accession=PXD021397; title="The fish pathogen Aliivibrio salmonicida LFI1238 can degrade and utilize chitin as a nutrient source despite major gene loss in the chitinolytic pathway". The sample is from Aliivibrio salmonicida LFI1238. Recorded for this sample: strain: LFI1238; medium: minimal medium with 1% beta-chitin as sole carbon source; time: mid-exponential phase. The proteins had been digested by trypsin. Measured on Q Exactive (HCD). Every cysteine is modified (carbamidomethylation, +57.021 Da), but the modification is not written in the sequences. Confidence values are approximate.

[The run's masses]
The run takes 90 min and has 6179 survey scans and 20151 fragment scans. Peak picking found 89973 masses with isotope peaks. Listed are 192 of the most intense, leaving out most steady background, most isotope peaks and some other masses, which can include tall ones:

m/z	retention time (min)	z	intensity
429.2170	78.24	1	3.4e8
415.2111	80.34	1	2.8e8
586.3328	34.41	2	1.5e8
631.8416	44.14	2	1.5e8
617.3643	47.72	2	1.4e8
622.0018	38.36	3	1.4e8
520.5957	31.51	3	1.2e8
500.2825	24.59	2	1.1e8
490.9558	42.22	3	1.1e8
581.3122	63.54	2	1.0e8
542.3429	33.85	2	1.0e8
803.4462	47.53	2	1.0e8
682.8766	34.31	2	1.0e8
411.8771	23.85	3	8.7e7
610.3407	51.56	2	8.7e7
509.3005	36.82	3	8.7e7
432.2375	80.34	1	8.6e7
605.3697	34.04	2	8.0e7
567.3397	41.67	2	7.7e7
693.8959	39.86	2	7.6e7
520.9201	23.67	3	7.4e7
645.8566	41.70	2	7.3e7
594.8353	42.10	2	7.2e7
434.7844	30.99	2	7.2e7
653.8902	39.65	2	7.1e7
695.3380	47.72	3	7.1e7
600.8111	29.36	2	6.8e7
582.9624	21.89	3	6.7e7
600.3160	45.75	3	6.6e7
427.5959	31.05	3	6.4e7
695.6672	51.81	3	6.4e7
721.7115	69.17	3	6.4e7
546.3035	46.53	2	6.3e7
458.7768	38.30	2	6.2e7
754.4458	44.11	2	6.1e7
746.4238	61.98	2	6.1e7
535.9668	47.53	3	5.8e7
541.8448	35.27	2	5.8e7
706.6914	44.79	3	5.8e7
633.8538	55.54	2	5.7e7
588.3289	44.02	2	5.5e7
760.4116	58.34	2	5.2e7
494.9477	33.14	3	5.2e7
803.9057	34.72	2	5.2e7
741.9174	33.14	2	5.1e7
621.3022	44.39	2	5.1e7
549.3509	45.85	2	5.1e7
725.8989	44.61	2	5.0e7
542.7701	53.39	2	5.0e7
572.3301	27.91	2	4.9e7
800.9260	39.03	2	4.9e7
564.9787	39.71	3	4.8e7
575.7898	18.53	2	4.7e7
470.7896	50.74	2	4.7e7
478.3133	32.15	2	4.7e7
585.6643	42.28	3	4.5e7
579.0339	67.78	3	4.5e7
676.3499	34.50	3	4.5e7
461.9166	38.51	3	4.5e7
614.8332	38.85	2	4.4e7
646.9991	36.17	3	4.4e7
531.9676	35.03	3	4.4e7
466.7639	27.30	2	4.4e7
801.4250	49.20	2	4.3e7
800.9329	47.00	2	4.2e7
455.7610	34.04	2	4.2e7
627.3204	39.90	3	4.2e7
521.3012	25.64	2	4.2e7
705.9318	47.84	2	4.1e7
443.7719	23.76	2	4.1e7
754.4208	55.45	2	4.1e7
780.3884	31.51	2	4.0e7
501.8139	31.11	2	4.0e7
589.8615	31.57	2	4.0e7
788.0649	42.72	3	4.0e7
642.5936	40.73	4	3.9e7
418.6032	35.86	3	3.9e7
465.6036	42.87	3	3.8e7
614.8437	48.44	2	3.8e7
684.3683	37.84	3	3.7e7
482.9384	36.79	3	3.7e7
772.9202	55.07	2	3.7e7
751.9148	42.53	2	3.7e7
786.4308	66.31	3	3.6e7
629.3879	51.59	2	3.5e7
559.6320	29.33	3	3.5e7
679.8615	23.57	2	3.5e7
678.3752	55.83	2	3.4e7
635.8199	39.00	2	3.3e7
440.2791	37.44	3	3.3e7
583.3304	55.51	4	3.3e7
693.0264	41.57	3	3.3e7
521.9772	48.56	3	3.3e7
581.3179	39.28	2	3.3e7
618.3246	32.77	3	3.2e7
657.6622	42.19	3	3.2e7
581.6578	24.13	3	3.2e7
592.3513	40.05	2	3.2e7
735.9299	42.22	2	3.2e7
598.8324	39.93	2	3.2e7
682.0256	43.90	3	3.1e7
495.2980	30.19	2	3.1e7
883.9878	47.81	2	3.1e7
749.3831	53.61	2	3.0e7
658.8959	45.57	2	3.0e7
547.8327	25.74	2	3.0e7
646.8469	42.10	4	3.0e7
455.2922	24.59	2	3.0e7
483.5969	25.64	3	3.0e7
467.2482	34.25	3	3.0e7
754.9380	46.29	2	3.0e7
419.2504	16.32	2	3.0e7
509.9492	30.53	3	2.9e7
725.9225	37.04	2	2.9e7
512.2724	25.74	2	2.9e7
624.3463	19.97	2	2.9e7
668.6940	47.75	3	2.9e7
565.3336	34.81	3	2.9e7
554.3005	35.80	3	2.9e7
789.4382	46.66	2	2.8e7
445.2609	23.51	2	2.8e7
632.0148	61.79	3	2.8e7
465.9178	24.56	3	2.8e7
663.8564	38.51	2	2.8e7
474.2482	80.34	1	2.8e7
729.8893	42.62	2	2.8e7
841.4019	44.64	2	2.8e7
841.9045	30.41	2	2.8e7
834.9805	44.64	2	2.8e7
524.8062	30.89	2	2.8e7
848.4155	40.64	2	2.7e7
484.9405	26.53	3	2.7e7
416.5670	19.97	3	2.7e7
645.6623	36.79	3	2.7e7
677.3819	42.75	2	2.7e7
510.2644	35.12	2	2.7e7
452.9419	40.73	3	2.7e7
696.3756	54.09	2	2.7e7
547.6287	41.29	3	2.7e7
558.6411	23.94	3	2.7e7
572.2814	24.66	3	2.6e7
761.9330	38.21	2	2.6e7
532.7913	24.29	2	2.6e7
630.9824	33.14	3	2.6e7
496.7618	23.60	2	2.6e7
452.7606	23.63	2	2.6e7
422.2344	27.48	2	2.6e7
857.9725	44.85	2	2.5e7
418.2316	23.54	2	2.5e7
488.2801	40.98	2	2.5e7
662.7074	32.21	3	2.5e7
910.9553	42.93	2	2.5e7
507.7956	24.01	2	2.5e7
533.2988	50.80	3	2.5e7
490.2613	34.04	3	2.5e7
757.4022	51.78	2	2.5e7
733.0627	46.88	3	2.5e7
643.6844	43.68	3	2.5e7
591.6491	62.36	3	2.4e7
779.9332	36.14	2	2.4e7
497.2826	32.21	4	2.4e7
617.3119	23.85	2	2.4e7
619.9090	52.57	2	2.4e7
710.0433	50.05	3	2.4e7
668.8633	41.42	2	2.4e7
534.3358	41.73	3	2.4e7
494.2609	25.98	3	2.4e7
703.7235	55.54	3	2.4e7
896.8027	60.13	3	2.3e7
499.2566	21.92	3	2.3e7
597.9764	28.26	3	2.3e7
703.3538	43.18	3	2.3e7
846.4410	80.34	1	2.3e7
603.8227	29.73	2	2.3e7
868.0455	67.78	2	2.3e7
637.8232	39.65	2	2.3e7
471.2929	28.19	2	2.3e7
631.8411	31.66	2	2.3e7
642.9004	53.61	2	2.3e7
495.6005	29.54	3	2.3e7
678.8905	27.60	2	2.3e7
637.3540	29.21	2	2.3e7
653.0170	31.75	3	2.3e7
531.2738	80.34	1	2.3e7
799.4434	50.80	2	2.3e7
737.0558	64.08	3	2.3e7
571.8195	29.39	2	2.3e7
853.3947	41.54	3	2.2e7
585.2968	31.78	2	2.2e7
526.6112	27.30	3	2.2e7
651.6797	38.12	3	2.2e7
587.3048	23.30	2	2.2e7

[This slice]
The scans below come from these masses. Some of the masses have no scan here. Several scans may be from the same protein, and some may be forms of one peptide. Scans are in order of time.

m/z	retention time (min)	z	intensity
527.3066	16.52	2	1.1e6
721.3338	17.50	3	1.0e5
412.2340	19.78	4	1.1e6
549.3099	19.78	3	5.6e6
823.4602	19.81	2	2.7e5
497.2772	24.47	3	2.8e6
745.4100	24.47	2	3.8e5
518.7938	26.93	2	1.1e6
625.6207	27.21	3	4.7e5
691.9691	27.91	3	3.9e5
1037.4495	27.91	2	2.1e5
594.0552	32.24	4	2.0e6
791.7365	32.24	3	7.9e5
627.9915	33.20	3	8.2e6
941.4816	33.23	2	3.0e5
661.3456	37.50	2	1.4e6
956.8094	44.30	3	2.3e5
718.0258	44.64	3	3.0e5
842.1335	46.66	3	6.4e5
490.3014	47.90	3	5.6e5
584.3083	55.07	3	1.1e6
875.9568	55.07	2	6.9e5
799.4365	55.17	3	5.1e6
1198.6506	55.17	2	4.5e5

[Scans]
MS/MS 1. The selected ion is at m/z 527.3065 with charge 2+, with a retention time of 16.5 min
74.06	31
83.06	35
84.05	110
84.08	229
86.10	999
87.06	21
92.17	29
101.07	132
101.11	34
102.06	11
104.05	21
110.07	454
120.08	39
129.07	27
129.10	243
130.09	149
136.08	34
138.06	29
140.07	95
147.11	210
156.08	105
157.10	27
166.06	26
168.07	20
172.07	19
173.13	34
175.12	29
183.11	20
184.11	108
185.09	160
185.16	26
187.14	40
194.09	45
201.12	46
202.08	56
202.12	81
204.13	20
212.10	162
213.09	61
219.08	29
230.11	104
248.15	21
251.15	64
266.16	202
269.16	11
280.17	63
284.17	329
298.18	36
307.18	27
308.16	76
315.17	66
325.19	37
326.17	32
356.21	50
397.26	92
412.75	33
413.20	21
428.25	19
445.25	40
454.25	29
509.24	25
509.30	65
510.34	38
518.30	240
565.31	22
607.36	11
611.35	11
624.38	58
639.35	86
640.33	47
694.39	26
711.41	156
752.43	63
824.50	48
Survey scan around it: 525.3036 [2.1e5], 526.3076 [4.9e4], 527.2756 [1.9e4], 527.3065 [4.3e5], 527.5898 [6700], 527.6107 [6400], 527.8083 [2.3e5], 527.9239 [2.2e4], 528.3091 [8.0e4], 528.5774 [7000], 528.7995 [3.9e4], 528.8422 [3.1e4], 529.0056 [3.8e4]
ID: QTISNIIHK [0.99]
Source protein: Phospho-2-dehydro-3-deoxyheptonate aldolase (aroF, B6EGC3)
Annotated peaks:
- y1, 147.11
- y2, 284.17
- y3, 397.26
- y4, 510.34
- y5, 624.38
- y6, 711.41
- y6 2+, 356.21
- y7, 824.50
- y7 2+, 412.75
- b2, 230.11
- b8 2+, 454.25
- y1-H2O, 129.10
- y1-NH3, 130.09
- y2-H2O, 266.16
- y5-NH3, 607.36
- y6-NH3, 694.39
- b2-H2O, 212.10
- b2-NH3, 213.09
- b3-H2O, 325.19
- b3-NH3, 326.17
- b4-NH3, 413.20
- b6-H2O, 639.35
- b6-NH3, 640.33
- b7-H2O, 752.43
- b8-H2O 2+, 445.25
- a1, 101.07
- a2, 202.12
- precursor-H2O 2+, 518.30
- internal IS-CO, 173.13
- internal IS-H2O, 183.11
- internal IS, 201.12
- internal SN, 202.08
- internal IH, 251.15
- internal ISN, 315.17
- internal ISNI, 428.25
- imm(T), 74.06
- imm(Q-NH3), 84.05
- imm(K-NH3), 84.08
- imm(L/I), 86.10
- imm(N), 87.06
- imm(K), 101.11
- imm(H), 110.07

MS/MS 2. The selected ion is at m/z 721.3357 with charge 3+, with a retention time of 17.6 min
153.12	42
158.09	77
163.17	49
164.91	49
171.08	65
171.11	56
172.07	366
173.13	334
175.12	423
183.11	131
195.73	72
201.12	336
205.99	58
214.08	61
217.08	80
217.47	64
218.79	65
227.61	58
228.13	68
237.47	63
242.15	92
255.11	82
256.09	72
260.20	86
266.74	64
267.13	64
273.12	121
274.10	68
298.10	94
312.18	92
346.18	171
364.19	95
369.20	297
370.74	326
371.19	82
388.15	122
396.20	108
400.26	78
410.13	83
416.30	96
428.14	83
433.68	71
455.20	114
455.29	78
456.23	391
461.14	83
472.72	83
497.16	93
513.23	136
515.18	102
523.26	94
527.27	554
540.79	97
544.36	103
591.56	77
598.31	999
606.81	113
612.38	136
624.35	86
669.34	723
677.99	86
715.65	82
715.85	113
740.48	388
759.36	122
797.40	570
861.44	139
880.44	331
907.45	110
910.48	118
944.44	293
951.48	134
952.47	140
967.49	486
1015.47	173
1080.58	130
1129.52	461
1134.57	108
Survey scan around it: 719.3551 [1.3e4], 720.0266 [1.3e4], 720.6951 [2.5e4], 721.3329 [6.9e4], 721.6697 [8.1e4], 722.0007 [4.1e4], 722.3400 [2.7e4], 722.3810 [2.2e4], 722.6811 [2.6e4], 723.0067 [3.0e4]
ID: NGTDGSLSTSINAM[+15.9949]QAAASGHR [0.99]
Source protein: Phospho-2-dehydro-3-deoxyheptonate aldolase (aroF, B6EGC3)
Annotated peaks:
- y1, 175.12
- y2, 312.18
- y3, 369.20
- y4, 456.23
- y5, 527.27
- y6, 598.31
- y7, 669.34
- y8, 797.40
- y9, 944.44
- y9 2+, 472.72
- y10, 1015.47
- y11, 1129.52
- y14 2+, 715.85
- y15 2+, 759.36
- b2, 172.07
- b3, 273.12
- b4, 388.15
- y1-NH3, 158.09
- y9-CH4SO, 880.44
- y10-CH4SO, 951.48
- b3-H2O, 255.11
- b3-NH3, 256.09
- b5-NH3, 428.14
- b6-NH3, 515.18
- internal SL-CO, 173.13
- internal SL-H2O, 183.11
- internal SL, 201.12
- internal TD, 217.08
- internal IN, 228.13
- internal GTD, 274.10
- y10-CH4SO M+1, 952.47

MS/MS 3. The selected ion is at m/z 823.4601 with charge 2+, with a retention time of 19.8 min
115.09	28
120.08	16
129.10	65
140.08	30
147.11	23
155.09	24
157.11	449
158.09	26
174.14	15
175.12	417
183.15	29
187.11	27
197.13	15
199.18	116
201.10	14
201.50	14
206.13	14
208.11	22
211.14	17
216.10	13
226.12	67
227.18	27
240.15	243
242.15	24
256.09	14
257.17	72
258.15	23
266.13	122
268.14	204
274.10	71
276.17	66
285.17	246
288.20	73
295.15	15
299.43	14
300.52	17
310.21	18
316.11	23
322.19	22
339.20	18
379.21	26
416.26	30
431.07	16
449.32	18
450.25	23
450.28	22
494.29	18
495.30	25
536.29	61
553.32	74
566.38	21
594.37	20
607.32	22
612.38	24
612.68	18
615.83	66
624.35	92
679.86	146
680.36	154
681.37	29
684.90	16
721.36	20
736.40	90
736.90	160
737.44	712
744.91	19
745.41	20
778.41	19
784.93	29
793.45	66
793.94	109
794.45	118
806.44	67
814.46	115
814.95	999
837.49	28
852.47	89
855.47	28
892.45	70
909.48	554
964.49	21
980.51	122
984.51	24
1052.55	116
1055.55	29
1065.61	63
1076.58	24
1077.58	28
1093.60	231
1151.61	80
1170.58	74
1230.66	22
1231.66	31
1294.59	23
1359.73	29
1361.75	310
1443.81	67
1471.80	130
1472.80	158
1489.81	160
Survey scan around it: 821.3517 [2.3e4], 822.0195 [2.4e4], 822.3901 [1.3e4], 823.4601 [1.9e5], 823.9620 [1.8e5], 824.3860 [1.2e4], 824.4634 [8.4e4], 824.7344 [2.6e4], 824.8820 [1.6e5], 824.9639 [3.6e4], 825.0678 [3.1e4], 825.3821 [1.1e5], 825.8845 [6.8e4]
ID: RQPLVAEDAIHQIR [0.99]
Source protein: Phospho-2-dehydro-3-deoxyheptonate aldolase (aroF, B6EGC3)
Annotated peaks:
- y1, 175.12
- y2, 288.20
- y3, 416.26
- y4, 553.32
- y6, 737.44
- y7, 852.47
- y9, 1052.55
- y10, 1151.61
- y12, 1361.75
- y12 2+, 681.37
- y13, 1489.81
- y13 2+, 745.41
- b2, 285.17
- b4, 495.30
- b5, 594.37
- b7, 794.45
- b8, 909.48
- b9, 980.51
- b10, 1093.60
- b11, 1230.66
- b11 2+, 615.83
- b12 2+, 679.86
- b13, 1471.80
- b13 2+, 736.40
- y1-H2O, 157.11
- y1-NH3, 158.09
- y4-NH3, 536.29
- y13-NH3 2+, 736.90
- b2-NH3, 268.14
- b8-NH3, 892.45
- b10-NH3, 1076.58
- b11-NH3 2+, 607.32
- a2, 257.17
- a5, 566.38
- a10, 1065.61
- a13, 1443.81
- precursor-H2O 2+, 814.46
- precursor-NH3 2+, 814.95
- internal PL-CO, 183.15
- internal PL, 211.14
- internal QP, 226.12
- internal QI, 242.15
- internal HQ, 266.13
- internal PLV, 310.21
- internal AED, 316.11
- internal AIH, 322.19
- internal QPL, 339.20
- internal IHQ, 379.21
- internal AIHQ, 450.25
- b12 2+ M+1, 680.36
- b10-NH3 M+1, 1077.58
- b11 M+1, 1231.66
- b13 M+1, 1472.80

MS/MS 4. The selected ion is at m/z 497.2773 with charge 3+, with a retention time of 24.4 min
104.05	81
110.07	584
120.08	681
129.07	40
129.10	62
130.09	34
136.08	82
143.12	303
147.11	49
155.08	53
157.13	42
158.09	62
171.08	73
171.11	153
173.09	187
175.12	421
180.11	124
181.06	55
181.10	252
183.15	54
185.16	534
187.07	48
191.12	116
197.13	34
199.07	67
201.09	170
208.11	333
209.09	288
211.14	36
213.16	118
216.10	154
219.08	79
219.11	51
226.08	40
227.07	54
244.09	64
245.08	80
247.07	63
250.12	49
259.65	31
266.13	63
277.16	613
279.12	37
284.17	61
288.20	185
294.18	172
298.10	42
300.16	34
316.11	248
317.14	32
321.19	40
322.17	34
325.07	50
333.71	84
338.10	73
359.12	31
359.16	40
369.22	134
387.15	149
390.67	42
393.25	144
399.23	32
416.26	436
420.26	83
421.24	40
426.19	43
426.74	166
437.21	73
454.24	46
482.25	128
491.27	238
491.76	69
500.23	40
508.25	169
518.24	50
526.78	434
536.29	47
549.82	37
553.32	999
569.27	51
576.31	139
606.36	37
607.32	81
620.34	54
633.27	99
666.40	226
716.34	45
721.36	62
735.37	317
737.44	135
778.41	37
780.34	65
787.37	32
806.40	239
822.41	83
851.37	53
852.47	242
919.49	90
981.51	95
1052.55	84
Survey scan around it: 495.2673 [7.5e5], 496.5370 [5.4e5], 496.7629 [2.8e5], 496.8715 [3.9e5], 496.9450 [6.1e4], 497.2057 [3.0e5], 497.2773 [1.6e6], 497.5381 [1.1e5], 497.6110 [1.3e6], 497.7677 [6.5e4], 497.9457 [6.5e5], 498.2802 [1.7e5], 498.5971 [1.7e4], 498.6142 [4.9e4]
Relative to scan 3, this peptide measures about 156.10 Da lighter. The peaks in common include scan 3's y1, y2, y3, y4, y6, y7 and y9.
ID: QPLVAEDAIHQIR [0.99]
Source protein: Phospho-2-dehydro-3-deoxyheptonate aldolase (aroF, B6EGC3)
Annotated peaks:
- y1, 175.12
- y2, 288.20
- y3, 416.26
- y4, 553.32
- y4 2+, 277.16
- y5, 666.40
- y5 2+, 333.71
- y6, 737.44
- y6 2+, 369.22
- y7, 852.47
- y7 2+, 426.74
- y8, 981.51
- y9, 1052.55
- y9 2+, 526.78
- y10 2+, 576.31
- y1-NH3, 158.09
- y3-NH3, 399.23
- y4-NH3, 536.29
- y8-H2O 2+, 482.25
- b2-H2O, 208.11
- b2-NH3, 209.09
- b3-H2O, 321.19
- b3-NH3, 322.17
- b4-H2O, 420.26
- b4-NH3, 421.24
- b6-H2O, 620.34
- b7-H2O, 735.37
- b8-H2O, 806.40
- b9-H2O, 919.49
- precursor-H2O 3+, 491.27
- internal VA-CO, 143.12
- internal VA, 171.11
- internal AE-CO, 173.09
- internal PL-CO, 183.15
- internal LV-CO, 185.16
- internal DA, 187.07
- internal AE, 201.09
- internal PL, 211.14
- internal LV, 213.16
- internal ED-H2O, 227.07
- internal ED, 245.08
- internal HQ, 266.13
- internal AED-H2O, 298.10
- internal VAE, 300.16
- internal AED, 316.11
- internal AEDA, 387.15
- internal DAIH, 437.21
- imm(H), 110.07
Looks chimeric with: NEDMFAFDSM[+15.9949]HK, 3+, precursor 496.54. Ions: y1 147.11, b2 244.09, y2 284.17, b3 359.12, y4 518.24, y5 633.27, y6 780.34, y7 851.37

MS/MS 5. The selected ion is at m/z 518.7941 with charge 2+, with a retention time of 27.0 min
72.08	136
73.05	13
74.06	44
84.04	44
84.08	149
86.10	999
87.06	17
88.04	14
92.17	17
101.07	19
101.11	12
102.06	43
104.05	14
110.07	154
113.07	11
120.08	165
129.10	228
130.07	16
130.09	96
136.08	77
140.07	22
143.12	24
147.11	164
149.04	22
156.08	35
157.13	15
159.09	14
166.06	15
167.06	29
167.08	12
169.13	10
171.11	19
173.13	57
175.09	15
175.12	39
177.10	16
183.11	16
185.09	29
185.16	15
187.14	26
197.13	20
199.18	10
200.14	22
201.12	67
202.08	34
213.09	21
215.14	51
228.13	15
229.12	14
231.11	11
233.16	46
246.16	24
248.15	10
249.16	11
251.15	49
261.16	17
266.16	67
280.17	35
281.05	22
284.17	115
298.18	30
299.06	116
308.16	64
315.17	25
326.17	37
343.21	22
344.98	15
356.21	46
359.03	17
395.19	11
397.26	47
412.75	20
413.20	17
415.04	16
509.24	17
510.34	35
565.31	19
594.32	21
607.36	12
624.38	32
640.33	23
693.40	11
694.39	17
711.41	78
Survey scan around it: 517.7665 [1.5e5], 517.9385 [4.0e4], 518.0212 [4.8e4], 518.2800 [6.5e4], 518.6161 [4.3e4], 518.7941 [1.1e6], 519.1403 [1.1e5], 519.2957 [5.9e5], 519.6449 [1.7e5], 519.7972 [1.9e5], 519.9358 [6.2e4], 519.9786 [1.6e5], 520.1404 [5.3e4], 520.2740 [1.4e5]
Relative to scan 1, this peptide measures about 17.02 Da lighter. The peaks in common include scan 1's y1, y2, y3, y4, y5, y6, y6 2+ and y7 2+. Shifted by that mass: that scan's b2 to 213.09.
ID: [-17.0265]-QTISNIIHK [0.99]
Source protein: Phospho-2-dehydro-3-deoxyheptonate aldolase (aroF, B6EGC3)
Annotated peaks:
- y1, 147.11
- y2, 284.17
- y3, 397.26
- y4, 510.34
- y5, 624.38
- y6, 711.41
- y6 2+, 356.21
- y7 2+, 412.75
- b2, 213.09
- b3, 326.17
- b4, 413.20
- b6, 640.33
- y1-H2O, 129.10
- y1-NH3, 130.09
- y2-H2O, 266.16
- y5-NH3, 607.36
- y6-H2O, 693.40
- y6-NH3, 694.39
- b3-H2O, 308.16
- b4-H2O, 395.19
- b5-H2O, 509.24
- a1, 84.04
- a2, 185.09
- a3, 298.18
- internal IS-CO, 173.13
- internal IS-H2O, 183.11
- internal TI-CO, 187.14
- internal TI-H2O, 197.13
- internal NI-CO, 200.14
- internal IS, 201.12
- internal SN, 202.08
- internal TI, 215.14
- internal NI, 228.13
- internal IH, 251.15
- internal ISN, 315.17
- imm(T), 74.06
- imm(K-NH3), 84.08
- imm(L/I), 86.10
- imm(N), 87.06
- imm(Q), 101.07
- imm(K), 101.11
- imm(H), 110.07

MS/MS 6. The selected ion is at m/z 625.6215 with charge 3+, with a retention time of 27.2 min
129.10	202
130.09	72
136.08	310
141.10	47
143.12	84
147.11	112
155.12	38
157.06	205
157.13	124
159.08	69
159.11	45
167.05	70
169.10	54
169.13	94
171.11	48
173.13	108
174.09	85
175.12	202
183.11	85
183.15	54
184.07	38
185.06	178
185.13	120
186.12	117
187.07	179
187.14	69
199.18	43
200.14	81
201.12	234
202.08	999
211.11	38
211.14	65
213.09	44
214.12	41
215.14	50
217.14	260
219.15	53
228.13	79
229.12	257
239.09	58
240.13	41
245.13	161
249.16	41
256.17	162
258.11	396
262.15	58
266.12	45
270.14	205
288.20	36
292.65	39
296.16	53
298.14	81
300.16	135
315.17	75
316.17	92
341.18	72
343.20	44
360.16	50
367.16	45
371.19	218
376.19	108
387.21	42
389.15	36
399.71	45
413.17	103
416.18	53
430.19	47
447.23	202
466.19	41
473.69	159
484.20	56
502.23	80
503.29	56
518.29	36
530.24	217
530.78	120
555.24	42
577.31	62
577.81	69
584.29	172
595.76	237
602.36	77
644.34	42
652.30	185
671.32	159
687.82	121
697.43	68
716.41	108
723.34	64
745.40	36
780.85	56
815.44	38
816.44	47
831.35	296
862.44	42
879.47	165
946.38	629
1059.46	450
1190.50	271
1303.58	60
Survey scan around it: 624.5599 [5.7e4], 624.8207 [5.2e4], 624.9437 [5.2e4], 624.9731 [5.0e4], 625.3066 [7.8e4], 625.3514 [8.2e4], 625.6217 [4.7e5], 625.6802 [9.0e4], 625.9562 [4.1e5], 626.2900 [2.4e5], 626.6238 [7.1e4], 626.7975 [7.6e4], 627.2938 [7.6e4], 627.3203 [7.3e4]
ID: SNLDAALMIDCSHANSR [0.99]
Source protein: Phospho-2-dehydro-3-deoxyheptonate aldolase (aroF, B6EGC3)
Annotated peaks:
- y1, 175.12
- y2, 262.15
- y3, 376.19
- y4, 447.23
- y5, 584.29
- y5 2+, 292.65
- y6, 671.32
- y7, 831.35
- y7 2+, 416.18
- y8, 946.38
- y8 2+, 473.69
- y9, 1059.46
- y9 2+, 530.24
- y10, 1190.50
- y10 2+, 595.76
- y11, 1303.58
- y11 2+, 652.30
- y12 2+, 687.82
- y13 2+, 723.34
- y14 2+, 780.85
- b2, 202.08
- b3, 315.17
- b4, 430.19
- b2-H2O, 184.07
- b2-NH3, 185.06
- b3-NH3, 298.14
- b4-NH3, 413.17
- b5-NH3, 484.20
- b6-NH3, 555.24
- a2, 174.09
- internal AL-CO, 157.13
- internal DA-CO, 159.08
- internal AL, 185.13
- internal DA, 187.07
- internal NL-CO, 200.14
- internal LD-CO, 201.12
- internal LM-CO, 217.14
- internal NL, 228.13
- internal LD, 229.12
- internal LM, 245.13
- internal AAL, 256.17
- internal DAA, 258.11
- internal LDA, 300.16
- internal ALM, 316.17
- internal MID, 360.16
- internal LDAA, 371.19
- internal AALM, 387.21
- internal IDC, 389.15

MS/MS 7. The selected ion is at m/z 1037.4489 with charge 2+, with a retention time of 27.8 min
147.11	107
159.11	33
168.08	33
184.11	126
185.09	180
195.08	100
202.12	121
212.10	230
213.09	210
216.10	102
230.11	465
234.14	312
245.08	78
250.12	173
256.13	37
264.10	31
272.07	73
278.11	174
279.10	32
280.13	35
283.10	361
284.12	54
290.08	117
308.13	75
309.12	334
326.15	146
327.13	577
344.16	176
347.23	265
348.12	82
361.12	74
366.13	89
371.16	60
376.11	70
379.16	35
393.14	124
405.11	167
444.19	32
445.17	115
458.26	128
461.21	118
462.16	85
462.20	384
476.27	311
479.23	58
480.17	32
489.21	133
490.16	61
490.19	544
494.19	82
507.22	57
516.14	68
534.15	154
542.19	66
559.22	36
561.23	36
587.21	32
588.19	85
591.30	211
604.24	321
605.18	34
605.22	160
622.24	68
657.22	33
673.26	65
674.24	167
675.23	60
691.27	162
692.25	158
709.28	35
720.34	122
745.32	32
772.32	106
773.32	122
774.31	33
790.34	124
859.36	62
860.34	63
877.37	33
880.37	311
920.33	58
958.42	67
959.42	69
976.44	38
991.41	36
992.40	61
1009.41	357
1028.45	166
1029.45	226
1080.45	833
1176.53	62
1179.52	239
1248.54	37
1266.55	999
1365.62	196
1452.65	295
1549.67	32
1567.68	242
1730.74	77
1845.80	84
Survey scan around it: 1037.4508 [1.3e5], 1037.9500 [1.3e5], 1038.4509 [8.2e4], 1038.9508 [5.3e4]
ID: QTNYDSVSVAECEDELSK [0.99]
Source protein: Phospho-2-dehydro-3-deoxyheptonate aldolase (aroF, B6EGC3)
Annotated peaks:
- y1, 147.11
- y2, 234.14
- y3, 347.23
- y4, 476.27
- y5, 591.30
- y6, 720.34
- y7, 880.37
- y8, 1009.41
- y9, 1080.45
- y10, 1179.52
- y11, 1266.55
- y12, 1365.62
- y13, 1452.65
- y14, 1567.68
- y15, 1730.74
- b2, 230.11
- b3, 344.16
- b4, 507.22
- b5, 622.24
- b6, 709.28
- y4-H2O, 458.26
- y8-H2O, 991.41
- y11-H2O, 1248.54
- y14-H2O, 1549.67
- b2-H2O, 212.10
- b2-NH3, 213.09
- b3-H2O, 326.15
- b3-NH3, 327.13
- b4-H2O, 489.21
- b4-NH3, 490.19
- b5-H2O, 604.24
- b5-NH3, 605.22
- b6-H2O, 691.27
- b6-NH3, 692.25
- b7-H2O, 790.34
- b8-H2O, 877.37
- b9-H2O, 976.44
- a2, 202.12
- a4, 479.23
- precursor-H2O 2+, 1028.45
- internal TN, 216.10
- internal ED, 245.08
- internal NY-CO, 250.12
- internal EC-H2O, 272.07
- internal NY, 278.11
- internal YD, 279.10
- internal EC, 290.08
- internal YDS-H2O, 348.12
- internal AEC, 361.12
- internal YDS, 366.13
- internal TNY, 379.16
- internal NYD, 393.14
- internal CED, 405.11
- internal NYDS, 480.17
- internal AECE, 490.16
- internal TNYD, 494.19
- internal ECED, 534.15

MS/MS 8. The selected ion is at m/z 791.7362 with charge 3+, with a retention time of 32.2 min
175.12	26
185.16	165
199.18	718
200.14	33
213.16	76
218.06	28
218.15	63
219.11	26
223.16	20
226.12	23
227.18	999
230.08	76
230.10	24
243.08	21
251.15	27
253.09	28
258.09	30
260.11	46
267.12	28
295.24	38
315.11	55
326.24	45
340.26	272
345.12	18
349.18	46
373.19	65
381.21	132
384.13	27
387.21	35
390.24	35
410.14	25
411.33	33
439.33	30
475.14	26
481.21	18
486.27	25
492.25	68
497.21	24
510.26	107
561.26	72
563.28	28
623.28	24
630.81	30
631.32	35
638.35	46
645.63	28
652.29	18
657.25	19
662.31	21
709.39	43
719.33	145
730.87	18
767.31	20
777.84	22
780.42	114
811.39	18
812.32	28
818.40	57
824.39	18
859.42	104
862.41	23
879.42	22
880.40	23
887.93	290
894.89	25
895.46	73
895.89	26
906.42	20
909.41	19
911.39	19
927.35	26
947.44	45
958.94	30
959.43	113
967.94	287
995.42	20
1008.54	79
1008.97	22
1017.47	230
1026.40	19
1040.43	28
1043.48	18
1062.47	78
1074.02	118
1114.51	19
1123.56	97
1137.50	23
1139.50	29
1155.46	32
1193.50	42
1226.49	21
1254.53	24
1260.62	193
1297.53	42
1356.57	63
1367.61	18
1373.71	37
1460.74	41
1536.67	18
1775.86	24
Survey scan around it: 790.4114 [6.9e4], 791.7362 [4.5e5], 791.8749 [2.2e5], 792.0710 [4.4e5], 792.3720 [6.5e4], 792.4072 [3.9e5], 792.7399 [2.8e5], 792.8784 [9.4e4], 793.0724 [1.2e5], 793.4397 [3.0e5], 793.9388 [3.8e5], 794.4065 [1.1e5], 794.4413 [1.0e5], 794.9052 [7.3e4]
ID: LLIVCGPCSIHDIDAAKEYAK [0.99]
Source protein: Phospho-2-dehydro-3-deoxyheptonate aldolase (aroF, B6EGC3)
Annotated peaks:
- y2, 218.15
- y3, 381.21
- y4, 510.26
- y5, 638.35
- y6, 709.39
- y7, 780.42
- y8, 895.46
- y9, 1008.54
- y10, 1123.56
- y11, 1260.62
- y11 2+, 630.81
- y12, 1373.71
- y13, 1460.74
- y13 2+, 730.87
- y15 2+, 859.42
- y16 2+, 887.93
- y17 2+, 967.94
- y18 2+, 1017.47
- y19 2+, 1074.02
- b2, 227.18
- b3, 340.26
- b4, 439.33
- y2-H2O, 200.14
- y4-H2O, 492.25
- y16-NH3 2+, 879.42
- y17-H2O 2+, 958.94
- y17-NH3 2+, 959.43
- a2, 199.18
- a4, 411.33
- internal IV-CO, 185.16
- internal IV, 213.16
- internal CG, 218.06
- internal IH-CO, 223.16
- internal PC-CO, 230.10
- internal IH, 251.15
- internal HD, 253.09
- internal PC, 258.09
- internal VC, 260.11
- internal CGP, 315.11
- internal LIV, 326.24
- internal PCS, 345.12
- internal IVC, 373.19
- internal CGPC, 475.14
- internal HDID, 481.21
- internal LIVC, 486.27
- y11 2+ M+1, 631.32

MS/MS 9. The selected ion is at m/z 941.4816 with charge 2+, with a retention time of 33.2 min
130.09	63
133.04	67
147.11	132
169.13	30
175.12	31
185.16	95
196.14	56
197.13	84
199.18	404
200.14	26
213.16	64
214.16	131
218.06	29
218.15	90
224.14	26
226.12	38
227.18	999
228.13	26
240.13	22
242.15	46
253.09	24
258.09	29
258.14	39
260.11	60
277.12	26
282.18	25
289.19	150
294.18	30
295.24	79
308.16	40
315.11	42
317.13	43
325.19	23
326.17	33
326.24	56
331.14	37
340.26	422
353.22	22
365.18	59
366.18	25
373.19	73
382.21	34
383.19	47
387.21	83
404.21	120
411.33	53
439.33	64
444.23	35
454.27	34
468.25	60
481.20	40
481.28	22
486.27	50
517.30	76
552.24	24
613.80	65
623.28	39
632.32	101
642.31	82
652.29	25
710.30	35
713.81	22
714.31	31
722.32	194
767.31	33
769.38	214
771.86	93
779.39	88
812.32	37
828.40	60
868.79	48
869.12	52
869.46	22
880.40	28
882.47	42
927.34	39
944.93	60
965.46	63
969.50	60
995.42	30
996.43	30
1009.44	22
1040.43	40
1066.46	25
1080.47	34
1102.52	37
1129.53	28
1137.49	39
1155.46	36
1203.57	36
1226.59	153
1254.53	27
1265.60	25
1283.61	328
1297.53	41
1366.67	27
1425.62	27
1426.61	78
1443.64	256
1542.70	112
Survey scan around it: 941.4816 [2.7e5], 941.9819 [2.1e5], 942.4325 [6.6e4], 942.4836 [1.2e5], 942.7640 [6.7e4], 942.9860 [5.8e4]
Against scan 8, this peptide measures about 491.24 Da lighter. Recurring here: scan 8's b2, b3, b4 and y2. Shifted by that mass: scan 8's y5 to 147.11 (y1 here), y7 to 289.19 (y3 here), y8 to 404.21 (y4 here), y9 to 517.30 (y5 here), y10 to 632.32 (y6 here).
ID: LLIVCGPCSIHDIDAAK [0.99]
Source protein: Phospho-2-dehydro-3-deoxyheptonate aldolase (aroF, B6EGC3)
Annotated peaks:
- y1, 147.11
- y2, 218.15
- y3, 289.19
- y4, 404.21
- y5, 517.30
- y6, 632.32
- y7, 769.38
- y8, 882.47
- y9, 969.50
- y10, 1129.53
- y11, 1226.59
- y11 2+, 613.80
- y12, 1283.61
- y12 2+, 642.31
- y13, 1443.64
- y13 2+, 722.32
- y14, 1542.70
- y14 2+, 771.86
- y15 2+, 828.40
- b2, 227.18
- b3, 340.26
- b4, 439.33
- y1-NH3, 130.09
- y2-H2O, 200.14
- y12-H2O, 1265.60
- y13-H2O, 1425.62
- y13-NH3, 1426.61
- y13-NH3 2+, 713.81
- a2, 199.18
- a4, 411.33
- internal IV-CO, 185.16
- internal IV, 213.16
- internal CG, 218.06
- internal HD, 253.09
- internal PC, 258.09
- internal VC, 260.11
- internal CGP, 315.11
- internal VCG, 317.13
- internal LIV, 326.24
- internal IHD, 366.18
- internal IVC, 373.19
- internal HDID, 481.20
- internal LIVC, 486.27
- internal PCSIHD, 710.30
- imm(C(cam)), 133.04
- y13-NH3 2+ M+1, 714.31
Looks chimeric with: QITGVFECPNSNCITHGEPVDSSFK, 3+, precursor 941.76. Ions: b2 242.15, y2 294.18, y4 468.25, y7 779.39, y9 965.46, y10 1102.52, y11 1203.57

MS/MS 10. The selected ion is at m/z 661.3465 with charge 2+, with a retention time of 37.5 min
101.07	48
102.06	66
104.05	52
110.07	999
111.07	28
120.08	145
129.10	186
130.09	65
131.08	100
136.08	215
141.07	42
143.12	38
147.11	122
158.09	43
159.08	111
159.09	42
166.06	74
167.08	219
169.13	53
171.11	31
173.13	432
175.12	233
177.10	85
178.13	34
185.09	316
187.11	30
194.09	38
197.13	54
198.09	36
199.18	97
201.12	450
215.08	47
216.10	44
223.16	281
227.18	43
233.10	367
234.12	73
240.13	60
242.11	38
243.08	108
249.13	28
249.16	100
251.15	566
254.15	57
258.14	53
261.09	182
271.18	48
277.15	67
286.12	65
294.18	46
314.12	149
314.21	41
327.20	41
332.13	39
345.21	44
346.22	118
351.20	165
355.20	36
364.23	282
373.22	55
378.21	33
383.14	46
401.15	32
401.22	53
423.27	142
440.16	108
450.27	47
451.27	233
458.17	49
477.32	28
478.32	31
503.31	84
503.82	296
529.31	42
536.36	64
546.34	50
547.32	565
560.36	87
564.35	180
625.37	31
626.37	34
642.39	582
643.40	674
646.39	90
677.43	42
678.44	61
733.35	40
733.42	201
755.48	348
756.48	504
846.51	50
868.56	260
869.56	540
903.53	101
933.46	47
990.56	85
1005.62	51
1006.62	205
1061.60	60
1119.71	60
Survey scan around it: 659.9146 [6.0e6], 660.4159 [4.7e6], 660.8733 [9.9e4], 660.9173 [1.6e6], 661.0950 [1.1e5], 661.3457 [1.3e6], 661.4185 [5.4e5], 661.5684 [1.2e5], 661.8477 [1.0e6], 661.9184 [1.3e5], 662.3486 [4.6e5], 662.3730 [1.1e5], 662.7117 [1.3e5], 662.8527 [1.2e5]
ID: EMASGLSVPVGFK [0.99]
Source protein: Phospho-2-dehydro-3-deoxyheptonate aldolase (aroF, B6EGC3)
Annotated peaks:
- y1, 147.11
- y2, 294.18
- y3, 351.20
- y4, 450.27
- y5, 547.32
- y6, 646.39
- y7, 733.42
- y8, 846.51
- y9, 903.53
- y10, 990.56
- y11, 1061.60
- b2, 261.09
- b3, 332.13
- y1-H2O, 129.10
- y1-NH3, 130.09
- y2-NH3, 277.15
- b2-H2O, 243.08
- b3-H2O, 314.12
- b4-H2O, 401.15
- b5-H2O, 458.17
- a1, 102.06
- a2, 233.10
- internal ASG-H2O, 198.09
- internal ASG, 216.10
- internal SGL-H2O, 240.13
- internal PVG, 254.15
- internal SGL, 258.14
- internal PVGF, 401.22
- imm(M), 104.05
- imm(F), 120.08
Looks chimeric with: TVLHLIPSGILR, 2+, precursor 659.91. Ions: y1 175.12, b2 201.12, b3 314.21, b4 451.27, b5 564.35, y6 642.39, b6 677.43, y7 755.48, y8 868.56, y9 1005.62

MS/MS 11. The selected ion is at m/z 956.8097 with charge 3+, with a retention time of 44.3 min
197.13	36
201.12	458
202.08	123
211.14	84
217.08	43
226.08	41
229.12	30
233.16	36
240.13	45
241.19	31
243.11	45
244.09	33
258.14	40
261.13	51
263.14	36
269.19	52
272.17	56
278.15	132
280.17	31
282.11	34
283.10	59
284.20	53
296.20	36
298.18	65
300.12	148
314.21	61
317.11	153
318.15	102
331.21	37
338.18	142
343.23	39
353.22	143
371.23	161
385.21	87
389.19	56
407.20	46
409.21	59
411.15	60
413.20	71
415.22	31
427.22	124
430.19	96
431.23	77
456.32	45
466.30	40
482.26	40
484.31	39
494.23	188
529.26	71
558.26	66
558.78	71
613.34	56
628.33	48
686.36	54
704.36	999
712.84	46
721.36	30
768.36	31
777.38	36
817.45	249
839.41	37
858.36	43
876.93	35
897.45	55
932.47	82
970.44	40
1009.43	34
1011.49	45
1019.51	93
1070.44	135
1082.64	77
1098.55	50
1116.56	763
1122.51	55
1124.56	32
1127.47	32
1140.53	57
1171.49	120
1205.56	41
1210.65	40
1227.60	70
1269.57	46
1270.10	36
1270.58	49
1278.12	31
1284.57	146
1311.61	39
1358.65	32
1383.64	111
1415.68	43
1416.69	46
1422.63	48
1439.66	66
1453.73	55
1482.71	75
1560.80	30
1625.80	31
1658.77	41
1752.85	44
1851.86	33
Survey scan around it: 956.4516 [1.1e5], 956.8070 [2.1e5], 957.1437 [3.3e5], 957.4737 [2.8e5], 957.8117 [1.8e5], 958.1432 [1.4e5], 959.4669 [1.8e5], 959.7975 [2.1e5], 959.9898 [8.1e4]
ID: SIIGLM[+15.9949]IESHLNEGNQPSDIPLSEMK [0.99]
Source protein: Phospho-2-dehydro-3-deoxyheptonate aldolase (aroF, B6EGC3)
Annotated peaks:
- y2, 278.15
- y3, 407.20
- y4, 494.23
- y6, 704.36
- y7, 817.45
- y8, 932.47
- y9, 1019.51
- y10, 1116.56
- y10 2+, 558.78
- y12, 1358.65
- y13, 1415.68
- y15, 1658.77
- y23 2+, 1278.12
- b2, 201.12
- b3, 314.21
- b4, 371.23
- b5, 484.31
- b11, 1210.65
- b13, 1453.73
- b16, 1752.85
- b16 2+, 876.93
- y2-NH3, 261.13
- y3-H2O, 389.19
- y6-H2O, 686.36
- y10-H2O, 1098.55
- y11-NH3, 1227.60
- b3-H2O, 296.20
- b4-H2O, 353.22
- b5-H2O, 466.30
- b6-H2O, 613.34
- b15-CH4SO, 1560.80
- a4, 343.23
- a5, 456.32
- internal IP, 211.14
- internal ES, 217.08
- internal NE-H2O, 226.08
- internal DI, 229.12
- internal NQ, 243.11
- internal NE, 244.09
- internal PLS-H2O, 280.17
- internal PSD-H2O, 282.11
- internal IIG, 284.20
- internal PLS, 298.18
- internal PSD, 300.12
- internal GLM[+15.9949], 318.15
- internal SHL, 338.18
- internal PSDI, 413.20
- internal PLSE, 427.22
- internal IGLM[+15.9949], 431.23
- internal PLSEM, 558.26
- y13 M+1, 1416.69

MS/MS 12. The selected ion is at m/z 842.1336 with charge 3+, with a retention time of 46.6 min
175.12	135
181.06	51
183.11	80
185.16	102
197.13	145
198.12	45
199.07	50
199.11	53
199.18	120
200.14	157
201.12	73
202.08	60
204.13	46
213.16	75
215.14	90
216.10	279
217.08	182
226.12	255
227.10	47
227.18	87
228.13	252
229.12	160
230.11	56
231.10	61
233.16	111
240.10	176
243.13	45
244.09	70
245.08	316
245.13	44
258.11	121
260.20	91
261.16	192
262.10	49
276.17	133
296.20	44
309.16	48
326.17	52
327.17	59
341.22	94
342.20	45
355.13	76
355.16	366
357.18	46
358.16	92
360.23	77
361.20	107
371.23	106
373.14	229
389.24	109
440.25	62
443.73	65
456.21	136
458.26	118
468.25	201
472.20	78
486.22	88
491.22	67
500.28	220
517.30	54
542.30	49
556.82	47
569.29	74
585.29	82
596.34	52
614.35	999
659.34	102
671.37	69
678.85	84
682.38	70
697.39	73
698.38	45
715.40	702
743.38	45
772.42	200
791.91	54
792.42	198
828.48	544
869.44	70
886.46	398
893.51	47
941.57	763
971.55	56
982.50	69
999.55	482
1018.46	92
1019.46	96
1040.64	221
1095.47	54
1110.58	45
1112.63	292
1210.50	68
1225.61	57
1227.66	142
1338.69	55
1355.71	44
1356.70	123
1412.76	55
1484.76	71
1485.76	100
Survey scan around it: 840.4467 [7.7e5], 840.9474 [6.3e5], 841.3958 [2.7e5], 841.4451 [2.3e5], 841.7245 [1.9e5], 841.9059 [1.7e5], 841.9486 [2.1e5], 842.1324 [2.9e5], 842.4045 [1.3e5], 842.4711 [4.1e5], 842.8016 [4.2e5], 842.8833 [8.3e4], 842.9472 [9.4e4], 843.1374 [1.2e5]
ID: KSELSNINIIDEQVLITPQELK [0.99]
Source protein: Phospho-2-dehydro-3-deoxyheptonate aldolase (aroF, B6EGC3)
Annotated peaks:
- y2, 260.20
- y3, 389.24
- y4, 517.30
- y5, 614.35
- y6, 715.40
- y7, 828.48
- y8, 941.57
- y9, 1040.64
- y12, 1412.76
- b4, 458.26
- b6, 659.34
- b7, 772.42
- b8, 886.46
- b8 2+, 443.73
- b9, 999.55
- b9 2+, 500.28
- b10, 1112.63
- b10 2+, 556.82
- b11, 1227.66
- b12, 1356.70
- b12 2+, 678.85
- b13, 1484.76
- b14 2+, 792.42
- y3-H2O, 371.23
- y5-H2O, 596.34
- y6-H2O, 697.39
- b2-H2O, 198.12
- b2-NH3, 199.11
- b3-H2O, 327.17
- b4-H2O, 440.25
- b8-NH3, 869.44
- b12-H2O, 1338.69
- a9, 971.55
- internal LS-H2O, 183.11
- internal VL-CO, 185.16
- internal IT-H2O, 197.13
- internal SE-H2O, 199.07
- internal II-CO, 199.18
- internal NI-CO, 200.14
- internal LS, 201.12
- internal SN, 202.08
- internal VL, 213.16
- internal IT, 215.14
- internal SE, 217.08
- internal PQ, 226.12
- internal II, 227.18
- internal NI, 228.13
- internal ID, 229.12
- internal EQ-CO, 230.11
- internal EQ-H2O, 240.10
- internal EL, 243.13
- internal DE, 245.08
- internal EQ, 258.11
- internal INI, 341.22
- internal IID, 342.20
- internal DEQ-H2O, 355.13
- internal PQE, 355.16
- internal EQV, 357.18
- internal IDE, 358.16
- internal DEQ, 373.14
- internal TPQE, 456.21
- internal PQEL, 468.25
- internal DEQV, 472.20
- internal IDEQ, 486.22
- b13 M+1, 1485.76

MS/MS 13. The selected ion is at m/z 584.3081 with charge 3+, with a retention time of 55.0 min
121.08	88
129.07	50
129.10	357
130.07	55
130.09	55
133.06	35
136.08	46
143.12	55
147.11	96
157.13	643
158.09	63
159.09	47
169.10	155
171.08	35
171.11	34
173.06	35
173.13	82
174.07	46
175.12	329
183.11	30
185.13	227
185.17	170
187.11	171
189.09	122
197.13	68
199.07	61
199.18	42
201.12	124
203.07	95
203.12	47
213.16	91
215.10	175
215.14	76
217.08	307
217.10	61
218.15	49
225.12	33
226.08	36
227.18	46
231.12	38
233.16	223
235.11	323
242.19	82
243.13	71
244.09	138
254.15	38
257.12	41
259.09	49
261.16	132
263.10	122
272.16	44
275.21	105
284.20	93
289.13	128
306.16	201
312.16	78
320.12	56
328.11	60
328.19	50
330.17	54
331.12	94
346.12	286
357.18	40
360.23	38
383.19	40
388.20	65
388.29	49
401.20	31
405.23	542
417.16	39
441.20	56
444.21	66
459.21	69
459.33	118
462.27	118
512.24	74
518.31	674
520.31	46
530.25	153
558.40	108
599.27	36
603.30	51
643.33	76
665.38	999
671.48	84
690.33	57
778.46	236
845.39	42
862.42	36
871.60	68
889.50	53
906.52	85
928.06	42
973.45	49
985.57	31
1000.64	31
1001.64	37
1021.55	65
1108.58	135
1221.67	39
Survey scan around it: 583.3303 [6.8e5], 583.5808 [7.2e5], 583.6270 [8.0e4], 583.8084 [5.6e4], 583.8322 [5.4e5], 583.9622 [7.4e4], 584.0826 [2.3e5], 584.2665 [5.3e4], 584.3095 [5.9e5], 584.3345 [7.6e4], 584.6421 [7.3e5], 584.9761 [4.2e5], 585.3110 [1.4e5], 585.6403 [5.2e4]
ID: AISEELSDQLFIVMR [0.99]
Source protein: Phospho-2-dehydro-3-deoxyheptonate aldolase (aroF, B6EGC3)
Annotated peaks:
- y1, 175.12
- y2, 306.16
- y3, 405.23
- y4, 518.31
- y5, 665.38
- y6, 778.46
- y7, 906.52
- y8, 1021.55
- y9, 1108.58
- y10, 1221.67
- b2, 185.13
- b3, 272.16
- b4, 401.20
- b5, 530.25
- b6, 643.33
- b8, 845.39
- b9, 973.45
- y1-NH3, 158.09
- y2-NH3, 289.13
- y3-NH3, 388.20
- y7-NH3, 889.50
- b3-H2O, 254.15
- b4-H2O, 383.19
- b5-H2O, 512.24
- a2, 157.13
- internal IS-CO, 173.13
- internal IS-H2O, 183.11
- internal IV-CO, 185.17
- internal SE-CO, 189.09
- internal SE-H2O, 199.07
- internal IS, 201.12
- internal SD, 203.07
- internal VM-CO, 203.12
- internal IV, 213.16
- internal EL-CO, 215.14
- internal SE, 217.08
- internal EL-H2O, 225.12
- internal VM, 231.12
- internal LF-CO, 233.16
- internal EL, 243.13
- internal DQ, 244.09
- internal EE, 259.09
- internal LF, 261.16
- internal ISE-H2O, 312.16
- internal SEE-H2O, 328.11
- internal ISE, 330.17
- internal SDQ, 331.12
- internal SEE, 346.12
- internal DQL, 357.18
- internal FIV, 360.23
- internal LSDQ, 444.21
- internal ISEE, 459.21
Looks chimeric with: VDFDGAQLKENLESLLVALKK, 4+, precursor 583.33. Ions: y1 147.11, b2 215.10, y2 275.21, y3 388.29, y4 459.33, y5 558.40, y6 671.48, y8 871.60, y9 1000.64

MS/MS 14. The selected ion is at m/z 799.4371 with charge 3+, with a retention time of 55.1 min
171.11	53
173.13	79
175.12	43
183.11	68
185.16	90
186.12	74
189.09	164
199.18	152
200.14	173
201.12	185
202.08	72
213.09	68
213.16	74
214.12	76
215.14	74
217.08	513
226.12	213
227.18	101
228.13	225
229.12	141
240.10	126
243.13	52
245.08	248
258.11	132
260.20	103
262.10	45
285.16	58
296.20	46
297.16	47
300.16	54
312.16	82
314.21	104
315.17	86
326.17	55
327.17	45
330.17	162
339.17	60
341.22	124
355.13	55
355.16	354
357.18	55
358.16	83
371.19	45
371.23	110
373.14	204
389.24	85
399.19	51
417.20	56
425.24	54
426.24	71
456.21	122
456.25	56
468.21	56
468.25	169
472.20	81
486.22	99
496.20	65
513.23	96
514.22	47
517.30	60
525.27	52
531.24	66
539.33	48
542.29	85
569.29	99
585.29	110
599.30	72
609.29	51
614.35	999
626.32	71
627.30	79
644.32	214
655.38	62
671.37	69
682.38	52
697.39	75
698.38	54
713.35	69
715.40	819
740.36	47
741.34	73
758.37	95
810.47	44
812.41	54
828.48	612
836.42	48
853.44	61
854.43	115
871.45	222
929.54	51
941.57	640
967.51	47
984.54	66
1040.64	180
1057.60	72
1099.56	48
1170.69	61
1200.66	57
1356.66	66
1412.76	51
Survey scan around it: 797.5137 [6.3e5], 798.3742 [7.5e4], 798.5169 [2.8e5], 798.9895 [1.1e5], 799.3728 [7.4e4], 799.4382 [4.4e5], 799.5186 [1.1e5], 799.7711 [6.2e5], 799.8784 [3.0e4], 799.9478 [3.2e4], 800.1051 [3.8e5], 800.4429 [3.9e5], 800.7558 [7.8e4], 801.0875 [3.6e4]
Relative to scan 12, the neutral mass is about 128.09 Da lighter. Recurring here: scan 12's y3, y4, y5, y6, y7, y8, y9 and y12. Shifted by that mass: that scan's b4 to 330.17 (b3 here), b6 to 531.24 (b5 here), b7 to 644.32 (b6 here), b8 to 758.37 (b7 here), b9 to 871.45 (b8 here).
ID: SELSNINIIDEQVLITPQELK [0.99]
Source protein: Phospho-2-dehydro-3-deoxyheptonate aldolase (aroF, B6EGC3)
Annotated peaks:
- y2, 260.20
- y3, 389.24
- y4, 517.30
- y5, 614.35
- y6, 715.40
- y7, 828.48
- y8, 941.57
- y9, 1040.64
- y12, 1412.76
- b2, 217.08
- b3, 330.17
- b4, 417.20
- b5, 531.24
- b6, 644.32
- b7, 758.37
- b8, 871.45
- b9, 984.54
- b10, 1099.56
- b12, 1356.66
- y3-H2O, 371.23
- y6-H2O, 697.39
- y6-NH3, 698.38
- y7-H2O, 810.47
- b3-H2O, 312.16
- b4-H2O, 399.19
- b5-H2O, 513.23
- b5-NH3, 514.22
- b6-H2O, 626.32
- b6-NH3, 627.30
- b7-H2O, 740.36
- b7-NH3, 741.34
- b8-H2O, 853.44
- b8-NH3, 854.43
- b9-NH3, 967.51
- a2, 189.09
- internal LS-CO, 173.13
- internal LS-H2O, 183.11
- internal VL-CO, 185.16
- internal II-CO, 199.18
- internal NI-CO, 200.14
- internal LS, 201.12
- internal SN, 202.08
- internal VL, 213.16
- internal IT, 215.14
- internal PQ, 226.12
- internal II, 227.18
- internal NI, 228.13
- internal ID, 229.12
- internal EQ-H2O, 240.10
- internal EL, 243.13
- internal DE, 245.08
- internal EQ, 258.11
- internal LSN-H2O, 297.16
- internal LSN, 315.17
- internal TPQ, 327.17
- internal EQV-H2O, 339.17
- internal INI, 341.22
- internal DEQ-H2O, 355.13
- internal PQE, 355.16
- internal EQV, 357.18
- internal IDE, 358.16
- internal QEL, 371.19
- internal DEQ, 373.14
- internal TPQE, 456.21
- internal NIID, 456.25
- internal PQEL, 468.25
- internal DEQV, 472.20
- internal IDEQ, 486.22

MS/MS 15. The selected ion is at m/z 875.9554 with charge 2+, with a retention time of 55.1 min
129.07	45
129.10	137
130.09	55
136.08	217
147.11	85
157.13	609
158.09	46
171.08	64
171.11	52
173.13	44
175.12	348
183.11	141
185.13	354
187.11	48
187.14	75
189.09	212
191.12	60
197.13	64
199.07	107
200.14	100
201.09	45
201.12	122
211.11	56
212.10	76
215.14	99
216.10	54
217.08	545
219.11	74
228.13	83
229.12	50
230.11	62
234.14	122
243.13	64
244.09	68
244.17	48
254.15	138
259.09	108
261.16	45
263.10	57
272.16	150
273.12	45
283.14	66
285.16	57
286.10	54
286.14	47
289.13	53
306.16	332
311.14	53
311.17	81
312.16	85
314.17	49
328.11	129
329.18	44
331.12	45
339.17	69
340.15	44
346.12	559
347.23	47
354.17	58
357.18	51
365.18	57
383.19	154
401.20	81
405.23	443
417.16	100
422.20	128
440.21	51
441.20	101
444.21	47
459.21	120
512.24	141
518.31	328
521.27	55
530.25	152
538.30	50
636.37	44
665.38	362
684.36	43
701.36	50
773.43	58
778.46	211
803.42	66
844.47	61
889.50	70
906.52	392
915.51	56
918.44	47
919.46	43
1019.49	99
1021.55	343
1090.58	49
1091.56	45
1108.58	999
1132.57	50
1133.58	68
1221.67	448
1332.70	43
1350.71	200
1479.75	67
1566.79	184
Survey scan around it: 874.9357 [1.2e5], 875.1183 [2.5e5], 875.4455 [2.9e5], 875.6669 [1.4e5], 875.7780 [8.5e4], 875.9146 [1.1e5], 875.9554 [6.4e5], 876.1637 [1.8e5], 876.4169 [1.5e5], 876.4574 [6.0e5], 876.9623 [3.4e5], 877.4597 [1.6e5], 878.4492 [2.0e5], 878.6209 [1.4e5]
The same neutral mass as scan 13, in a different charge state and at about the same time. Shared peaks include scan 13's y3, y4, y5, y6, y7, y8, y9 and y10.
ID: AISEELSDQLFIVMR [0.99]
Source protein: Phospho-2-dehydro-3-deoxyheptonate aldolase (aroF, B6EGC3)
Annotated peaks:
- y1, 175.12
- y2, 306.16
- y3, 405.23
- y4, 518.31
- y5, 665.38
- y6, 778.46
- y7, 906.52
- y8, 1021.55
- y9, 1108.58
- y10, 1221.67
- y11, 1350.71
- y12, 1479.75
- y13, 1566.79
- b2, 185.13
- b3, 272.16
- b4, 401.20
- b5, 530.25
- y1-NH3, 158.09
- y2-NH3, 289.13
- y7-NH3, 889.50
- y9-H2O, 1090.58
- y9-NH3, 1091.56
- y11-H2O, 1332.70
- b3-H2O, 254.15
- b4-H2O, 383.19
- b5-H2O, 512.24
- a2, 157.13
- a3, 244.17
- internal IS-CO, 173.13
- internal IS-H2O, 183.11
- internal SE-CO, 189.09
- internal SE-H2O, 199.07
- internal IS, 201.12
- internal EL-CO, 215.14
- internal DQ-CO, 216.10
- internal SE, 217.08
- internal EL, 243.13
- internal DQ, 244.09
- internal EE, 259.09
- internal LF, 261.16
- internal SEE-H2O, 328.11
- internal SDQ, 331.12
- internal SEE, 346.12
- internal DQL, 357.18
- internal LSDQ, 444.21
- internal ISEE, 459.21
Looks chimeric with: QVQTVYFAFDNSTISSEYEDM[+15.9949]LAAHAAFLSK, 4+, precursor 875.67. Ions: y1 147.11, b2 228.13, y2 234.14, y3 347.23, y6 636.37, y7 773.43, y8 844.47, y9 915.51

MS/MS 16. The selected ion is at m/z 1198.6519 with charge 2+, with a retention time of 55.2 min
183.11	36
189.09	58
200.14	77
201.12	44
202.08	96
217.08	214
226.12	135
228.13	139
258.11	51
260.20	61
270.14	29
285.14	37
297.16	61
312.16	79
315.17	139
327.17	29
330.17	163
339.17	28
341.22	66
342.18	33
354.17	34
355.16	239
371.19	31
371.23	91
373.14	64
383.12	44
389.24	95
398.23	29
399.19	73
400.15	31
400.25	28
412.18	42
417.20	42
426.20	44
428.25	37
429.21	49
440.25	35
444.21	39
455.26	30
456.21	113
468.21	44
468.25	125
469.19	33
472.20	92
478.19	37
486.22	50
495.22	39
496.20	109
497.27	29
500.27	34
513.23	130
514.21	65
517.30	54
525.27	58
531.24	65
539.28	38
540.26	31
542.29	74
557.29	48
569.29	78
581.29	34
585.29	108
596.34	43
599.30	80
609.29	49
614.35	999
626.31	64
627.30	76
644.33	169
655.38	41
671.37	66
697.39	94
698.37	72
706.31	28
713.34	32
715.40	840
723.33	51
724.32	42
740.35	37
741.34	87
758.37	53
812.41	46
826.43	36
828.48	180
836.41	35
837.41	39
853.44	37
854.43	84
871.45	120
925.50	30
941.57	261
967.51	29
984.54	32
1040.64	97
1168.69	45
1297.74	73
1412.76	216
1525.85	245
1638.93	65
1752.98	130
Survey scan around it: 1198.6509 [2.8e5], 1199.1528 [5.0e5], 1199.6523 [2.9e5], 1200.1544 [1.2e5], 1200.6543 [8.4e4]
Same neutral mass as scan 14, at another charge and at about the same time. Recurring here: that scan's y3, y4, y5, y6, y7, y8, y9 and y12.
ID: SELSNINIIDEQVLITPQELK [0.99]
Source protein: Phospho-2-dehydro-3-deoxyheptonate aldolase (aroF, B6EGC3)
Annotated peaks:
- y2, 260.20
- y3, 389.24
- y4, 517.30
- y5, 614.35
- y6, 715.40
- y7, 828.48
- y8, 941.57
- y9, 1040.64
- y10, 1168.69
- y11, 1297.74
- y12, 1412.76
- y13, 1525.85
- y14, 1638.93
- y15, 1752.98
- b2, 217.08
- b3, 330.17
- b4, 417.20
- b5, 531.24
- b6, 644.33
- b7, 758.37
- b8, 871.45
- b9, 984.54
- y3-H2O, 371.23
- y4-NH3, 500.27
- y5-H2O, 596.34
- y6-H2O, 697.39
- y6-NH3, 698.37
- b3-H2O, 312.16
- b4-H2O, 399.19
- b5-H2O, 513.23
- b5-NH3, 514.21
- b6-H2O, 626.31
- b6-NH3, 627.30
- b7-H2O, 740.35
- b7-NH3, 741.34
- b8-H2O, 853.44
- b8-NH3, 854.43
- b9-NH3, 967.51
- a2, 189.09
- internal LS-H2O, 183.11
- internal NI-CO, 200.14
- internal LS, 201.12
- internal SN, 202.08
- internal PQ, 226.12
- internal NI, 228.13
- internal EQ, 258.11
- internal LSN-H2O, 297.16
- internal LSN, 315.17
- internal TPQ, 327.17
- internal INI, 341.22
- internal NIN, 342.18
- internal PQE, 355.16
- internal QEL, 371.19
- internal DEQ, 373.14
- internal LSNI, 428.25
- internal SNIN, 429.21
- internal ITPQ, 440.25
- internal ELSN, 444.21
- internal NINI, 455.26
- internal TPQE, 456.21
- internal PQEL, 468.25
- internal DEQV, 472.20
- internal IDEQ, 486.22

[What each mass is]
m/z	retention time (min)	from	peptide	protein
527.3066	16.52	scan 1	QTISNIIHK	aroF
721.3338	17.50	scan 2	NGTDGSLSTSINAM[+15.9949]QAAASGHR	aroF
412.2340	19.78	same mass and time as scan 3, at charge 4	RQPLVAEDAIHQIR	aroF
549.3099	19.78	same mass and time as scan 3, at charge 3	RQPLVAEDAIHQIR	aroF
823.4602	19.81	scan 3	RQPLVAEDAIHQIR	aroF
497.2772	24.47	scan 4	QPLVAEDAIHQIR	aroF
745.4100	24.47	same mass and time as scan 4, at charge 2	QPLVAEDAIHQIR	aroF
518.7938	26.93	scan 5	[-17.0265]-QTISNIIHK	aroF
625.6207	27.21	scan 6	SNLDAALMIDCSHANSR	aroF
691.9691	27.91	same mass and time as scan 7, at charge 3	QTNYDSVSVAECEDELSK	aroF
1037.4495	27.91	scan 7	QTNYDSVSVAECEDELSK	aroF
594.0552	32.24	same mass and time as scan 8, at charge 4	LLIVCGPCSIHDIDAAKEYAK	aroF
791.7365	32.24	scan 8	LLIVCGPCSIHDIDAAKEYAK	aroF
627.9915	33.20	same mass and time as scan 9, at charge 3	LLIVCGPCSIHDIDAAK	aroF
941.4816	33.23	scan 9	LLIVCGPCSIHDIDAAK	aroF
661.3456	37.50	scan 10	EMASGLSVPVGFK	aroF
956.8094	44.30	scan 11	SIIGLM[+15.9949]IESHLNEGNQPSDIPLSEMK	aroF
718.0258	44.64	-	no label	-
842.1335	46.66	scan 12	KSELSNINIIDEQVLITPQELK	aroF
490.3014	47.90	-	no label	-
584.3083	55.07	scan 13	AISEELSDQLFIVMR	aroF
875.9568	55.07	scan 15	AISEELSDQLFIVMR	aroF
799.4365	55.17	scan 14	SELSNINIIDEQVLITPQELK	aroF
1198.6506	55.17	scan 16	SELSNINIIDEQVLITPQELK	aroF

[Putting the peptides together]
- Scans 1, 2, 3, 4, 5, 6, 7, 8, 9, 10, 11, 12, 13, 14, 15 and 16: 13 peptides of Phospho-2-dehydro-3-deoxyheptonate aldolase (aroF, B6EGC3). These scans cover residues 3-24, 42-50, 55-75, 79-93, 175-209, 239-273, 278-291 and 296-321 of its 357 residues.